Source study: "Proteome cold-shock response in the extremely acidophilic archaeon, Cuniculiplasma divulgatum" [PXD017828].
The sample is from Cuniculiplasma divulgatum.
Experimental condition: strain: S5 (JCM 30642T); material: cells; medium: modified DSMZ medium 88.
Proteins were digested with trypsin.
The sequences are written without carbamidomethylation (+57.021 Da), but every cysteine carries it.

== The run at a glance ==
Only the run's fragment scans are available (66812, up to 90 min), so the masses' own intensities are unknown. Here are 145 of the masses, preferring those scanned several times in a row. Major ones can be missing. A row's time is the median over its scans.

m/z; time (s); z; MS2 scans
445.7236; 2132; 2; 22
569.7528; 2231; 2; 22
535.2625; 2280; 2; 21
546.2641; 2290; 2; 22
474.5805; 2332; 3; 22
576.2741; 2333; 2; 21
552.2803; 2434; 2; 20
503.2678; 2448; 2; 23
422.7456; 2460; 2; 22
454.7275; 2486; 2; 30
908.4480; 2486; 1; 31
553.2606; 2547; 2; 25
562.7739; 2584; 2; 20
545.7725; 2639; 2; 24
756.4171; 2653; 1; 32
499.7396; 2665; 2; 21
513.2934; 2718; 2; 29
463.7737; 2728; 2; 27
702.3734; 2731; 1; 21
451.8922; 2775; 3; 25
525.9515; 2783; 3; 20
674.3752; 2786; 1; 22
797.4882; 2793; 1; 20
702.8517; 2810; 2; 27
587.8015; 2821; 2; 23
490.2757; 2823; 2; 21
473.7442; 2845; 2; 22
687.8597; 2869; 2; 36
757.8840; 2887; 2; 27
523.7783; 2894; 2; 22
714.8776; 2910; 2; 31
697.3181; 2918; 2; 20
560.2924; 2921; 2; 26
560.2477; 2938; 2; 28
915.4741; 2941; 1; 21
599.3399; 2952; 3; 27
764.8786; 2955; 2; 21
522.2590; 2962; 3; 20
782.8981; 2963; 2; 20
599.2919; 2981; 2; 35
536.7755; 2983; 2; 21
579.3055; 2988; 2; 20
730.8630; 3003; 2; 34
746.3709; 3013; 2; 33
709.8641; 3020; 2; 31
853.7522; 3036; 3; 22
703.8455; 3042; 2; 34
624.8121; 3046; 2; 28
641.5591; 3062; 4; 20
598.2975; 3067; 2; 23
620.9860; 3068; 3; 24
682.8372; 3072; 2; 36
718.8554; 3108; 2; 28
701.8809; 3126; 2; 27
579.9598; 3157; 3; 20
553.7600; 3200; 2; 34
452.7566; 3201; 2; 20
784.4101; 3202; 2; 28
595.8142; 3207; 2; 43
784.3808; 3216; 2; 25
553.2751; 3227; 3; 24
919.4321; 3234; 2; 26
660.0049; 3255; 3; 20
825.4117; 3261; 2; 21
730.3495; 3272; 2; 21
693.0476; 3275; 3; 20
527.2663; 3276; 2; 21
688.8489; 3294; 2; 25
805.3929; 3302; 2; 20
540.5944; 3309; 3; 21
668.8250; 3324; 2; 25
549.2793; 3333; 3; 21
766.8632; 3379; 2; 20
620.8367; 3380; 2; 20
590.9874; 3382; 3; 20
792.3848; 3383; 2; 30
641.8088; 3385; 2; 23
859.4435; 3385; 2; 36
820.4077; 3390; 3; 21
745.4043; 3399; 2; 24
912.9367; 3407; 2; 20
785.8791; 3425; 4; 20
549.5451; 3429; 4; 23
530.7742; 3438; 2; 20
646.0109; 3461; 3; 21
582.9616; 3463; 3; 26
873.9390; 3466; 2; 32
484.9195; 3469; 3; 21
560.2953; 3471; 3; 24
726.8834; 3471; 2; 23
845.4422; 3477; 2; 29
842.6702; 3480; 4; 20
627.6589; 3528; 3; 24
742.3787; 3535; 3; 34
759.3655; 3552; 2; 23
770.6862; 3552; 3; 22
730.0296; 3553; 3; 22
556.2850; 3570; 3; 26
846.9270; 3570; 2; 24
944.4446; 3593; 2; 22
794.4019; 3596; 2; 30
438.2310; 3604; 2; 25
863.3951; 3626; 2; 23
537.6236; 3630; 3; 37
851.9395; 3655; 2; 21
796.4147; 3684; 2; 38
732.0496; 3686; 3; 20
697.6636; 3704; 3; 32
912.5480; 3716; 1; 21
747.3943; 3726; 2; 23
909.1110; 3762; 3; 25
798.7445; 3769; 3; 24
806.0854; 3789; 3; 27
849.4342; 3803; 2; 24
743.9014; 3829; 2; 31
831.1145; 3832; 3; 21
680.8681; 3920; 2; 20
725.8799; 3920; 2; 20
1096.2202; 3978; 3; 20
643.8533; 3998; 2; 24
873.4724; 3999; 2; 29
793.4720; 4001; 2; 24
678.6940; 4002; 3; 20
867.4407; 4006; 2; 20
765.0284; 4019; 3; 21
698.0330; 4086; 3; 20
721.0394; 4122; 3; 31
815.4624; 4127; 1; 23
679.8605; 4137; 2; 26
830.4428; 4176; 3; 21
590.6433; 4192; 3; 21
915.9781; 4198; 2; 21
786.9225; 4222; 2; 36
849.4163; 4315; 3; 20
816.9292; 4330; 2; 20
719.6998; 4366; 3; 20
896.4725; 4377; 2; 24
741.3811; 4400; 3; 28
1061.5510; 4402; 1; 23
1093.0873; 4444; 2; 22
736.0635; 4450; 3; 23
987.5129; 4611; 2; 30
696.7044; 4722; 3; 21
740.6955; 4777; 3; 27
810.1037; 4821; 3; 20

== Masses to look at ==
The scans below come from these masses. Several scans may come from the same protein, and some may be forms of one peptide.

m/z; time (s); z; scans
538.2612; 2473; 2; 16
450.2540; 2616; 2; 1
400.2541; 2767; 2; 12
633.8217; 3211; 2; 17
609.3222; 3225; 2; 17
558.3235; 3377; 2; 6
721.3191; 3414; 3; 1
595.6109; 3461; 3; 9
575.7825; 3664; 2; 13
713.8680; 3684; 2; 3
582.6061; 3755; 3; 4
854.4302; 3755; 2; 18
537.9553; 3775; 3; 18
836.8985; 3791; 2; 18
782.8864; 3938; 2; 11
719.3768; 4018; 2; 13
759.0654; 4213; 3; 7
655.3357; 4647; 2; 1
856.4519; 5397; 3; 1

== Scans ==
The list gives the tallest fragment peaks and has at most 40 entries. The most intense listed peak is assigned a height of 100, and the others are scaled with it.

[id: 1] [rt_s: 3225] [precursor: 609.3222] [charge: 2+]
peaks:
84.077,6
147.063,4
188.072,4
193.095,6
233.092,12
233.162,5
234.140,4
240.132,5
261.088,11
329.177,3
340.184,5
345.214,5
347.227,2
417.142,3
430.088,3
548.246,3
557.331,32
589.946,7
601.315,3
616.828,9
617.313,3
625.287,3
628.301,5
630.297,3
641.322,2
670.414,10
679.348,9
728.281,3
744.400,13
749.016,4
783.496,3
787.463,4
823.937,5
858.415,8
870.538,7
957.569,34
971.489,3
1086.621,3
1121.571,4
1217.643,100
Fragment assignments:
mz,ion
557.331,y5+
670.414,y6+ +L
783.496,y7+ +I
870.538,y8+ +S
957.569,y9+ +S
1086.621,y10+ +E
261.088,b2+ +ME
548.246,b5+ +SSI
329.177,y3-H2O+
417.142,b4-H2O+
233.092,a2+
1217.643,prec+
Suggested sequence: MESSILPIEAK (confidence 0.99)

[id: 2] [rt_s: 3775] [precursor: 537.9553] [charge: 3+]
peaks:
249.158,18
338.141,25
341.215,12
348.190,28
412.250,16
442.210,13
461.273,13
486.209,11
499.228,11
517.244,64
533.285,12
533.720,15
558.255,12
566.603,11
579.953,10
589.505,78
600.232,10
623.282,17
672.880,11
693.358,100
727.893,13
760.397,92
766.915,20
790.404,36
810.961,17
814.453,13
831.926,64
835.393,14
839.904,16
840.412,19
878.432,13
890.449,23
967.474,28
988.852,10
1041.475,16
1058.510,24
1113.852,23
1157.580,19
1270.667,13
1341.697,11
Fragment assignments: no assignments
Suggested sequence: KVWETYFNLVQGK (confidence 0.60); or VDPGTGNGNQIKINGK (confidence 0.10); or none of these (confidence 0.30)

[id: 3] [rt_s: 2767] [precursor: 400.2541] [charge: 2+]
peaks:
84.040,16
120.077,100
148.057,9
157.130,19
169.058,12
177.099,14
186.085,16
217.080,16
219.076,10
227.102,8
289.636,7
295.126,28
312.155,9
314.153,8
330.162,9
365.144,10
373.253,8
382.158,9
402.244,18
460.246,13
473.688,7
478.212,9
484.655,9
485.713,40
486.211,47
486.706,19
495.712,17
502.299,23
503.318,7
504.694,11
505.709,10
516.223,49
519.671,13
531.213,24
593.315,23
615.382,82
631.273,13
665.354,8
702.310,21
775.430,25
Fragment assignments:
mz,ion
373.253,y3+ +VVR
502.299,y4+ +E
615.382,y5+ +I
Suggested sequence: AIIEVVR (confidence 0.90)

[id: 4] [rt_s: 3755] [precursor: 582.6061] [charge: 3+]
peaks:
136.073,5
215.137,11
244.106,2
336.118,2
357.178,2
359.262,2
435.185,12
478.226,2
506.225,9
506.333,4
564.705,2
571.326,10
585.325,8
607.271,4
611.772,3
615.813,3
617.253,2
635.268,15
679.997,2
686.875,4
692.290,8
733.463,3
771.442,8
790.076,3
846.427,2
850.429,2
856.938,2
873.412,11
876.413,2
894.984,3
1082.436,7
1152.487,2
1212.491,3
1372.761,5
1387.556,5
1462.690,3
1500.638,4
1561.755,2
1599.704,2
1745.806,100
Fragment assignments:
mz,ion
359.262,y3+ +IVK
506.333,y4+ +F
733.463,y6+ +NI
336.118,b3+ +DGY
435.185,b4+ +V
506.225,b5+ +A
635.268,b6+ +E
692.290,b7+ +G
1387.556,b13+
1500.638,b14+ +I
1599.704,b15+ +V
617.253,b6-H2O+
607.271,a6+
873.412,prec++
1745.806,prec+
357.178,internal VAEG
Suggested sequence: DGYVAEGPGENIFIVK plus a calcium ion in place of two protons (+37.947 Da), site not determined (confidence 0.90)

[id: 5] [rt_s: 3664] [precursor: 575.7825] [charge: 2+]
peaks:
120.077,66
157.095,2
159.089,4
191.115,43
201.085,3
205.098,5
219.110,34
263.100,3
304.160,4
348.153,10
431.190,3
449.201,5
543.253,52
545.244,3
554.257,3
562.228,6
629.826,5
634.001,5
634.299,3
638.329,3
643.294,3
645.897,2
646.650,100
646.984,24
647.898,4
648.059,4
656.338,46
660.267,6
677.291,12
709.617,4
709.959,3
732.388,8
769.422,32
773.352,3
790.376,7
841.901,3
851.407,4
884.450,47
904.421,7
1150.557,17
Fragment assignments:
mz,ion
304.160,y2+ +ER
732.388,b6+
205.098,a2+
1150.557,prec+
159.089,W immonium
Suggested sequence: TMWSIIDER (confidence 0.90)

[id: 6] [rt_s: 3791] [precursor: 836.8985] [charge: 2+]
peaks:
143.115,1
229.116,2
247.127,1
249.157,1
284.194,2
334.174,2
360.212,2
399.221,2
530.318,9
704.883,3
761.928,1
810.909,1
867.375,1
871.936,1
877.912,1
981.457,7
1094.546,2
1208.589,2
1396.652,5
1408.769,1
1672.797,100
Fragment assignments:
mz,ion
981.457,y9+
1094.546,y10+ +L
1208.589,y11+ +N
1396.652,y13+ +GM
1672.797,prec+
Suggested sequence: IYGMNLGFSEGDIEK (confidence 0.90)

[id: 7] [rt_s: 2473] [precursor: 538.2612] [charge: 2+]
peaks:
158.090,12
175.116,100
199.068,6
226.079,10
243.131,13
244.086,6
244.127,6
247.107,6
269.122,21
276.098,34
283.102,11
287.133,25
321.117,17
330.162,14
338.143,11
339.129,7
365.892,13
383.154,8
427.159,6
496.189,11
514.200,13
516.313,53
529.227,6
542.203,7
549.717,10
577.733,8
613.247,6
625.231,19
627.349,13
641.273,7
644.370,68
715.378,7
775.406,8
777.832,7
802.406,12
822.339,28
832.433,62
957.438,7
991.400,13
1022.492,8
Fragment assignments:
mz,ion
175.116,y1+ +R
516.313,y4+ +VIE
644.370,y5+ +Q
775.406,y6+ +M
832.433,y7+ +G
158.090,y1-NH3+
287.133,y2-NH3+
627.349,y5-NH3+
226.079,b2-H2O+
283.102,b3-H2O+
542.203,b5-H2O+
641.273,b6-H2O+
243.131,internal IE
Suggested sequence: ENGMQVIER (confidence 0.99)

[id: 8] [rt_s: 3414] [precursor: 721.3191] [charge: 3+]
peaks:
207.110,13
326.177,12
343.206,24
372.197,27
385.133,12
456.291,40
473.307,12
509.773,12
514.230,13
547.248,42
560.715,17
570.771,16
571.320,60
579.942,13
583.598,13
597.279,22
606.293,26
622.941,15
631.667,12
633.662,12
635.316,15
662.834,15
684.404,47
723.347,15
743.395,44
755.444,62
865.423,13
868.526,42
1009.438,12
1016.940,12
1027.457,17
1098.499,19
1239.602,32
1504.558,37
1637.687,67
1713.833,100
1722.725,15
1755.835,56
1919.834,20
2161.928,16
Fragment assignments:
mz,ion
635.316,y5+
1027.457,y8+ +MFN
514.230,y8++
1016.940,y18++
2161.928,prec+
Suggested sequence: EMVAGGKMSEDMFNEIMSR (confidence 0.40); or none of these (confidence 0.60)

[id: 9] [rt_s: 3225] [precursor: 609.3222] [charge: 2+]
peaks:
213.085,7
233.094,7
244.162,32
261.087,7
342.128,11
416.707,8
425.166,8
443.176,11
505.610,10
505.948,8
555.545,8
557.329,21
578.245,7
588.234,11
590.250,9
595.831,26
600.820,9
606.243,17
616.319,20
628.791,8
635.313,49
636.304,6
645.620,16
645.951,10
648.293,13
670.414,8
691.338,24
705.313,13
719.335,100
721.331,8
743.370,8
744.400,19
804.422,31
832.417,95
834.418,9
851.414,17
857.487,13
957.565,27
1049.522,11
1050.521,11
Same precursor as scan 1 and at about the same time. Recurring here: that scan's b2+, y5+, y6+ and y9+.
Fragment assignments:
mz,ion
557.329,y5+
670.414,y6+ +L
957.565,y9+ +SSI
261.087,b2+ +ME
233.094,a2+
600.820,prec-NH3++
Suggested sequence: MESSILPIEAK (confidence 0.90)

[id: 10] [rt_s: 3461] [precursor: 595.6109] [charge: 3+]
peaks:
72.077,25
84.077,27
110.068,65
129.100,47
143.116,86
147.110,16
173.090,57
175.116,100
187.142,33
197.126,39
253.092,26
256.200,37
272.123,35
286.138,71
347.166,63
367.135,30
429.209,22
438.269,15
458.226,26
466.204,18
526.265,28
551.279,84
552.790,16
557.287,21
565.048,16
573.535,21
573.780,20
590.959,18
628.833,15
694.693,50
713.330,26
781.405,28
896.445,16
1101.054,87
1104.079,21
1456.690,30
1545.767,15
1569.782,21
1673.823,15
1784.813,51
Fragment assignments: no assignments
Suggested sequence: no confident match

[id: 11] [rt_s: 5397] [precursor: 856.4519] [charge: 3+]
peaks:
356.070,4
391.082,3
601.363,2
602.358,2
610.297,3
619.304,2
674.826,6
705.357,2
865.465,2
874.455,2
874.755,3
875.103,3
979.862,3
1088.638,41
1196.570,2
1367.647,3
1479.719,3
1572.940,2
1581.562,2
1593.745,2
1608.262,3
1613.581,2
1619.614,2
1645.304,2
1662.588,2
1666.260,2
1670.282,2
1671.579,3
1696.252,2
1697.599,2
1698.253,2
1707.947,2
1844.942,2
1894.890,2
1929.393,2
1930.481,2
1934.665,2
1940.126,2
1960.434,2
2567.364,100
Fragment assignments:
mz,ion
602.358,y5+
1088.638,y9+
601.363,y10++ +L
705.357,b6+
1479.719,b14+
2567.364,prec+
Suggested sequence: IGYEELSSSAVTELPYILENIVK (confidence 0.60); or none of these (confidence 0.40)

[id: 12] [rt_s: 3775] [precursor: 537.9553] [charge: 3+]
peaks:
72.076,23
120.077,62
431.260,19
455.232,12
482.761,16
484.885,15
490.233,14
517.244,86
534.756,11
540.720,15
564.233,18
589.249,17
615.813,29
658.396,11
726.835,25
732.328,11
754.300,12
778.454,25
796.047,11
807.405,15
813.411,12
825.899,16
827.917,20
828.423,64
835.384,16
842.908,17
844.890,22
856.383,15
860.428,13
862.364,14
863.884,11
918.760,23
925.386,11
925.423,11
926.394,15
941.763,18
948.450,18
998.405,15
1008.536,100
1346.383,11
Fragment assignments:
mz,ion
431.260,y4+
658.396,y6+ +NL
807.405,b6+
534.756,b8++ +FN
Suggested sequence: KVWETYFNLVQGK (confidence 0.90)

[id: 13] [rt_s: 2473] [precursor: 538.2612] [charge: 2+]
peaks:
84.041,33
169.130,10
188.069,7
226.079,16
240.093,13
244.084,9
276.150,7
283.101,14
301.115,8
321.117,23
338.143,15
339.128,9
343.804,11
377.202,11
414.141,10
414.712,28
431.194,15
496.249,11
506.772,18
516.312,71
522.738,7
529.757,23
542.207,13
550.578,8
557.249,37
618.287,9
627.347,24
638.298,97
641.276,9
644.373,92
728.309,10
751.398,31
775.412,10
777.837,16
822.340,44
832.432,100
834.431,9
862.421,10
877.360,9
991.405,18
The same precursor as scan 7 and at about the same time. Recurring here: that scan's y4+, y5+, y6+ and y7+.
Fragment assignments:
mz,ion
516.312,y4+
644.373,y5+ +Q
775.412,y6+ +M
832.432,y7+ +G
301.115,b3+ +ENG
627.347,y5-NH3+
226.079,b2-H2O+
283.101,b3-H2O+
414.141,b4-H2O+
542.207,b5-H2O+
641.276,b6-H2O+
Suggested sequence: ENGMQVIER (confidence 0.99)

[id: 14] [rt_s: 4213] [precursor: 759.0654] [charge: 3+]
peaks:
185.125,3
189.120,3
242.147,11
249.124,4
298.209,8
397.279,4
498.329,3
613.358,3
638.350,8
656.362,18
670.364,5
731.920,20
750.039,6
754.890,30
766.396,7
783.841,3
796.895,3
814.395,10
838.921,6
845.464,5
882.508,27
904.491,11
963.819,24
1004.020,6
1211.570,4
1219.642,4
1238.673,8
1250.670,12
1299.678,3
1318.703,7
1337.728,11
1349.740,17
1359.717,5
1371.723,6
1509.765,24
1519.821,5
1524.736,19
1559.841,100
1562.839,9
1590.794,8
Fragment assignments:
mz,ion
670.364,y12++
1524.736,b15-NH3+
Suggested sequence: AVVPIMTHSLQYGSGIFEGIR (confidence 0.60); or DPSRQKSPSVENLEVAYISR (confidence 0.05); or none of these (confidence 0.35)

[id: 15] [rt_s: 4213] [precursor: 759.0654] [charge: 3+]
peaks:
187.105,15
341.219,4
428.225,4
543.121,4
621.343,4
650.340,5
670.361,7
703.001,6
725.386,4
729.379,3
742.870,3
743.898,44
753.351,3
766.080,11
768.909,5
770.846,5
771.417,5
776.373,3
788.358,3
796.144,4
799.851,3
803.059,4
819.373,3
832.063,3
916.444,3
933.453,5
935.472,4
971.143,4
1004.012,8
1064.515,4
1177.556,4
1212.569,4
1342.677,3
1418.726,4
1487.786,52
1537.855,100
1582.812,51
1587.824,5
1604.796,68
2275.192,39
Fragment assignments:
mz,ion
621.343,y5+
670.361,y12++
742.870,b14++
2275.192,prec+
Suggested sequence: AVVPIMTHSLQYGSGIFEGIR (confidence 0.60); or none of these (confidence 0.40)

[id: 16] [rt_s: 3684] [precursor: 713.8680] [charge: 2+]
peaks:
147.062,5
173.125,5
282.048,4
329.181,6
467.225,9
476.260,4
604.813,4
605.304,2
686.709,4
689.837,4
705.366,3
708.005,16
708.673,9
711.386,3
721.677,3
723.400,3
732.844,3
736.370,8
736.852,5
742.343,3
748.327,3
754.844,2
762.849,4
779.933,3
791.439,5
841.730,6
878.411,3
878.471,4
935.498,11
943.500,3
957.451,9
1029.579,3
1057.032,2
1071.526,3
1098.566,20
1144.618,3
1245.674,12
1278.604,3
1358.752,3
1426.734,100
Fragment assignments:
mz,ion
791.439,y7+
878.471,y8+ +S
935.498,y9+ +G
329.181,b3+ +SLQ
1426.734,prec+
Suggested sequence: SLQYGSGIFEGIR (confidence 0.85); or none of these (confidence 0.15)

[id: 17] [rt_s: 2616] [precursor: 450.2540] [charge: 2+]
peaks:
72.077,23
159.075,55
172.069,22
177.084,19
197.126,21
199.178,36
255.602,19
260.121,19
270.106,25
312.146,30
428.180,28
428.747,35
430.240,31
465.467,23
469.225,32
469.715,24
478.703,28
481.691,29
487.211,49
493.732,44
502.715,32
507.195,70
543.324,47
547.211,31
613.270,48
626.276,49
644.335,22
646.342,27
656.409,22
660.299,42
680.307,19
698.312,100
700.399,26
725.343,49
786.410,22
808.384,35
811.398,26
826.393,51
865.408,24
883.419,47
Fragment assignments:
mz,ion
430.240,y4+
543.324,y5+ +L
656.409,y6+ +L
Suggested sequence: DGALLTPGR (confidence 0.90)

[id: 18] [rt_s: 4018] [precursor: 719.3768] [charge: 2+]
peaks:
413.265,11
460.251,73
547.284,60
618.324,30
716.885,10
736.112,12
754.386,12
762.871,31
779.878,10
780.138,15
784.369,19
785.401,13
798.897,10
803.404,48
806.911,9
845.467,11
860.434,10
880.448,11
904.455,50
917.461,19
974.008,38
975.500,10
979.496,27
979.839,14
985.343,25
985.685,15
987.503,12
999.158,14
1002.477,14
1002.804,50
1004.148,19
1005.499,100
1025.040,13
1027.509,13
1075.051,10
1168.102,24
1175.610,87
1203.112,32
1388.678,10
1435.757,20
Fragment assignments:
mz,ion
880.448,y8+
1027.509,y9+ +F
Suggested sequence: TPLVFGLGETEFK (confidence 0.60); or none of these (confidence 0.40)

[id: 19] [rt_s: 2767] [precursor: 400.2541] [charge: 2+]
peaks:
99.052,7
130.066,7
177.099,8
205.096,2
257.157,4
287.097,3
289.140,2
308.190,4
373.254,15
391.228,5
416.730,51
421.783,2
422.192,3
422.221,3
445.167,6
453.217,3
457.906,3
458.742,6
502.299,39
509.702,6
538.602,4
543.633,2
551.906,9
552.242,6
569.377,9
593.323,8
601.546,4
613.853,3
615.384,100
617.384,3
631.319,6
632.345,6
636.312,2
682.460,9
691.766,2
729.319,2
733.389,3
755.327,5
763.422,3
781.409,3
Same precursor as scan 3 and at about the same time. Recurring here: scan 3's y3+, y4+ and y5+.
Fragment assignments:
mz,ion
373.254,y3+ +VVR
502.299,y4+ +E
615.384,y5+ +I
308.190,y5++
257.157,y2-NH3+
Suggested sequence: AIIEVVR (confidence 0.85); or none of these (confidence 0.15)

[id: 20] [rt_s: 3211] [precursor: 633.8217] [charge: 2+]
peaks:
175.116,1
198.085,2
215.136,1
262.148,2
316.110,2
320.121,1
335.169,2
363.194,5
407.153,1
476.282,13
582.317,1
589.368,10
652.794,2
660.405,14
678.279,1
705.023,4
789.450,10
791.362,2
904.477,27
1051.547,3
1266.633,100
Fragment assignments:
mz,ion
175.116,y1+ +R
262.148,y2+ +S
363.194,y3+ +T
476.282,y4+ +L
589.368,y5+ +I
660.405,y6+ +A
789.450,y7+ +E
904.477,y8+ +D
1051.547,y9+ +F
678.279,b7+
791.362,b8+ +I
198.085,b3-H2O+
1266.633,prec+
Suggested sequence: ASGFDEAILTSR (confidence 0.99)

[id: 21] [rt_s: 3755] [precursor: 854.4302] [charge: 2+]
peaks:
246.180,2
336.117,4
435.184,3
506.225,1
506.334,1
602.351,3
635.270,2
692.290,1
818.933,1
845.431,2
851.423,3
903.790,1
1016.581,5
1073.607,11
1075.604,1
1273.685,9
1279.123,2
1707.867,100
Relative to scan 4, the neutral mass is about 37.95 Da lighter. Recurring here: that scan's b3+, b4+, b5+, b6+, b7+ and y4+.
Fragment assignments:
mz,ion
246.180,y2+ +VK
506.334,y4+ +FI
1016.581,y9+
1073.607,y10+ +G
1273.685,y12+ +AE
336.117,b3+ +DGY
435.184,b4+ +V
506.225,b5+ +A
635.270,b6+ +E
692.290,b7+ +G
845.431,prec-H2O++
1707.867,prec+
Suggested sequence: DGYVAEGPGENIFIVK (confidence 0.90)

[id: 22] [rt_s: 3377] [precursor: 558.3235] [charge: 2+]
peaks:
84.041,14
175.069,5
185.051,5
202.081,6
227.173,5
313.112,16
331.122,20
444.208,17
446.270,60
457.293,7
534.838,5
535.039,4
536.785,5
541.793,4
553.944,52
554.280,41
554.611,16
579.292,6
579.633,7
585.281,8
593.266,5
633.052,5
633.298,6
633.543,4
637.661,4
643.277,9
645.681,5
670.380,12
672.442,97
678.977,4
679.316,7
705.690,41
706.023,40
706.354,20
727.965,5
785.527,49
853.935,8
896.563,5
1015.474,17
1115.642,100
Fragment assignments:
mz,ion
446.270,y4+
672.442,y6+ +LL
785.527,y7+ +I
457.293,y8++ +Q
331.122,b3+ +DSQ
444.208,b4+ +I
670.380,b6+ +LL
896.563,y8-NH3+
313.112,b3-H2O+
175.069,a2+
1115.642,prec+
Suggested sequence: DSQILLGITR (confidence 0.90)

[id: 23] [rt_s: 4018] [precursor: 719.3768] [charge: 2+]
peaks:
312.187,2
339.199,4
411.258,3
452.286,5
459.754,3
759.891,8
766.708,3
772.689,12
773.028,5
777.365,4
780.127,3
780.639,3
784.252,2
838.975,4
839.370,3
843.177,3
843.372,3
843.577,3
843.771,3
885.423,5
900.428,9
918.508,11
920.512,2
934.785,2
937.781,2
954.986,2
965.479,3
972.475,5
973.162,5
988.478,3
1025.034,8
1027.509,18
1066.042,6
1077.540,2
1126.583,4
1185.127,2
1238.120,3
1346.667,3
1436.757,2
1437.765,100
Fragment assignments:
mz,ion
1027.509,y9+
1126.583,y10+ +V
312.187,b3+ +TPL
411.258,b4+ +V
1437.765,prec+
Suggested sequence: TPLVFGLGETEFK (confidence 0.60); or none of these (confidence 0.40)

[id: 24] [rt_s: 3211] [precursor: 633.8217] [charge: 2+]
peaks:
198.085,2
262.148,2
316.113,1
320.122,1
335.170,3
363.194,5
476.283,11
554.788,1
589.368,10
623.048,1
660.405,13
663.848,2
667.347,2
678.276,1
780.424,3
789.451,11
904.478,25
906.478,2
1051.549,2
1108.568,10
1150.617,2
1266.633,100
Same precursor as scan 20 and at about the same time. Recurring here: that scan's b7+, y2+, y4+, y5+, y6+, y7+, y8+ and y9+.
Fragment assignments:
mz,ion
262.148,y2+ +SR
476.283,y4+ +LT
589.368,y5+ +I
660.405,y6+ +A
789.451,y7+ +E
904.478,y8+ +D
1051.549,y9+ +F
1108.568,y10+ +G
554.788,y10++
678.276,b7+
198.085,b3-H2O+
1266.633,prec+
316.113,internal DEA
Suggested sequence: ASGFDEAILTSR (confidence 0.99)

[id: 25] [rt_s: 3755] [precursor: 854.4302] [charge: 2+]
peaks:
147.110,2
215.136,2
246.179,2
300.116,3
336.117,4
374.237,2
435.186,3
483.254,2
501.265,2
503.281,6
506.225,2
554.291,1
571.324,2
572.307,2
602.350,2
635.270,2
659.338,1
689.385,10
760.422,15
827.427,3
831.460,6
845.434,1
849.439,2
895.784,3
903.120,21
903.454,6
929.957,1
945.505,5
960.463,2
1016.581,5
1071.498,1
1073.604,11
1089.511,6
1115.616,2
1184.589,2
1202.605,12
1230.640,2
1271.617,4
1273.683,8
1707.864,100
The same precursor as scan 21 and at about the same time. Shared peaks include that scan's b3+, b4+, b5+, b6+, y2+, y9+, y10+ and y12+.
Fragment assignments:
mz,ion
147.110,y1+ +K
246.179,y2+ +V
1016.581,y9+
1073.604,y10+ +G
1273.683,y12+ +AE
336.117,b3+ +DGY
435.186,b4+ +V
506.225,b5+ +A
635.270,b6+ +E
845.434,prec-H2O++
1707.864,prec+
Suggested sequence: DGYVAEGPGENIFIVK (confidence 0.90)

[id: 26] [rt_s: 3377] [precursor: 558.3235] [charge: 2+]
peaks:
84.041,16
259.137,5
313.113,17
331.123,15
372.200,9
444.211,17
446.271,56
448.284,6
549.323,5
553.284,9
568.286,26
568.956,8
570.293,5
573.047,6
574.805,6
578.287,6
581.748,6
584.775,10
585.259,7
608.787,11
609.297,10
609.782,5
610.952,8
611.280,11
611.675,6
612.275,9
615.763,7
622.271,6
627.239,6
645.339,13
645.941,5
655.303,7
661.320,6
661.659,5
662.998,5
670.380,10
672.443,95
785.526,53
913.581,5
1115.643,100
Same precursor as scan 22 and at about the same time. Shared peaks include that scan's b3+, b4+, b6+, y4+, y6+ and y7+.
Fragment assignments:
mz,ion
446.271,y4+
672.443,y6+ +LL
785.526,y7+ +I
913.581,y8+ +Q
331.123,b3+ +DSQ
444.211,b4+ +I
670.380,b6+ +LL
259.137,y2-NH3+
448.284,y8-H2O++
313.113,b3-H2O+
549.323,prec-H2O++
1115.643,prec+
Suggested sequence: DSQILLGITR (confidence 0.90)

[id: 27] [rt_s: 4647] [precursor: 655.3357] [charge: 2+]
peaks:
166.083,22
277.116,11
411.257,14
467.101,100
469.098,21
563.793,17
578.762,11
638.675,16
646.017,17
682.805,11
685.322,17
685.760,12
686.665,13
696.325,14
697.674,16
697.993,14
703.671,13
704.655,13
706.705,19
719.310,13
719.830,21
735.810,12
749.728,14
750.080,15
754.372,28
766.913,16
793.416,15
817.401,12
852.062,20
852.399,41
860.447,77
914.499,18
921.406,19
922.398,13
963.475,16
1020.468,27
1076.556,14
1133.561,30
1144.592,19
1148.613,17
Fragment assignments:
mz,ion
166.083,y1+ +F
411.257,b4+
914.499,b9+
1144.592,b11+ +TE
277.116,y2-H2O+
Suggested sequence: TPLVFGLGETEF (confidence 0.65); or none of these (confidence 0.35)

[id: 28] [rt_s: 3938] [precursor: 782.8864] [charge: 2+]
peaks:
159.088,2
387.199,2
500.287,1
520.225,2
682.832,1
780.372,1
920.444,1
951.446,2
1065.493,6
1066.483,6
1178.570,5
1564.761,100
Fragment assignments:
mz,ion
520.225,y4+
780.372,y6+ +FI
951.446,y8+ +GN
1065.493,y9+ +N
1178.570,y10+ +L
682.832,y11++ +W
387.199,b3+ +LSW
500.287,b4+ +L
1564.761,prec+
Suggested sequence: LSWLNGNFIDEEK (confidence 0.90)

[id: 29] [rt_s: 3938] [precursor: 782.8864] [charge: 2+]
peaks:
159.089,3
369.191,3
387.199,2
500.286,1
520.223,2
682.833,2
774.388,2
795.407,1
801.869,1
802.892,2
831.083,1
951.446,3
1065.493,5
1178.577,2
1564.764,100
The same precursor as scan 28 and at about the same time. Recurring here: that scan's b3+, b4+, y4+, y8+, y9+, y10+ and y11++.
Fragment assignments:
mz,ion
520.223,y4+
951.446,y8+
1065.493,y9+ +N
1178.577,y10+ +L
682.833,y11++ +W
387.199,b3+ +LSW
500.286,b4+ +L
369.191,b3-H2O+
774.388,prec-NH3++
1564.764,prec+
Suggested sequence: LSWLNGNFIDEEK (confidence 0.90)

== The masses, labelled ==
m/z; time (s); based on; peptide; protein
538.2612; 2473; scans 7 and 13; ENGMQVIER; ilvE
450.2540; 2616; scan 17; DGALLTPGR; ilvE
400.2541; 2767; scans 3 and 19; AIIEVVR; ilvE
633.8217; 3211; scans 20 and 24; ASGFDEAILTSR; ilvE
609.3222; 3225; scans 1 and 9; MESSILPIEAK; ilvE
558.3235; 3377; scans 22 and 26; DSQILLGITR; ilvE
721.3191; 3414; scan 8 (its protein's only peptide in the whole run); EMVAGGKMSEDMFNEIMSR (only a guess); Uncharacterized protein (A0A1N5W0J3), if the peptide is right (rests on one peptide)
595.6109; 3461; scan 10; unknown; -
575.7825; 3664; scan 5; TMWSIIDER; Predicted RNA-binding protein (A0A1N5SV93)
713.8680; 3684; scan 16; SLQYGSGIFEGIR; ilvE
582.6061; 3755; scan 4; DGYVAEGPGENIFIVK plus a calcium ion in place of two protons (+37.947 Da), site not determined; ilvE
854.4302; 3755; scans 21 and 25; DGYVAEGPGENIFIVK; ilvE
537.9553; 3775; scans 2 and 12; KVWETYFNLVQGK; ilvE
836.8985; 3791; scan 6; IYGMNLGFSEGDIEK; ilvE
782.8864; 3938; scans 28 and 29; LSWLNGNFIDEEK; ilvE
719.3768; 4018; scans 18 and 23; TPLVFGLGETEFK (uncertain); Predicted RNA-binding protein (A0A1N5SV93), if the peptide is right
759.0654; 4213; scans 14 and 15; AVVPIMTHSLQYGSGIFEGIR (uncertain); ilvE, if the peptide is right
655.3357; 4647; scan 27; TPLVFGLGETEF (uncertain); Predicted RNA-binding protein (A0A1N5SV93), if the peptide is right
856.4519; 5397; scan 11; IGYEELSSSAVTELPYILENIVK (uncertain); Predicted RNA-binding protein (A0A1N5SV93), if the peptide is right

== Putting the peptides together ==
- Scans 1, 3, 4, 6, 7, 9, 12, 13, 16, 17, 19, 20, 21, 22, 24, 25, 26, 28 and 29: 11 peptides of Branched-chain-amino-acid aminotransferase (ilvE, A0A1N5WPK4). These scans cover residues 6-18, 27-39, 65-86, 145-155, 172-218, 227-235 and 279-291 of its 302 residues. Scans 2, 14 and 15 may belong here too.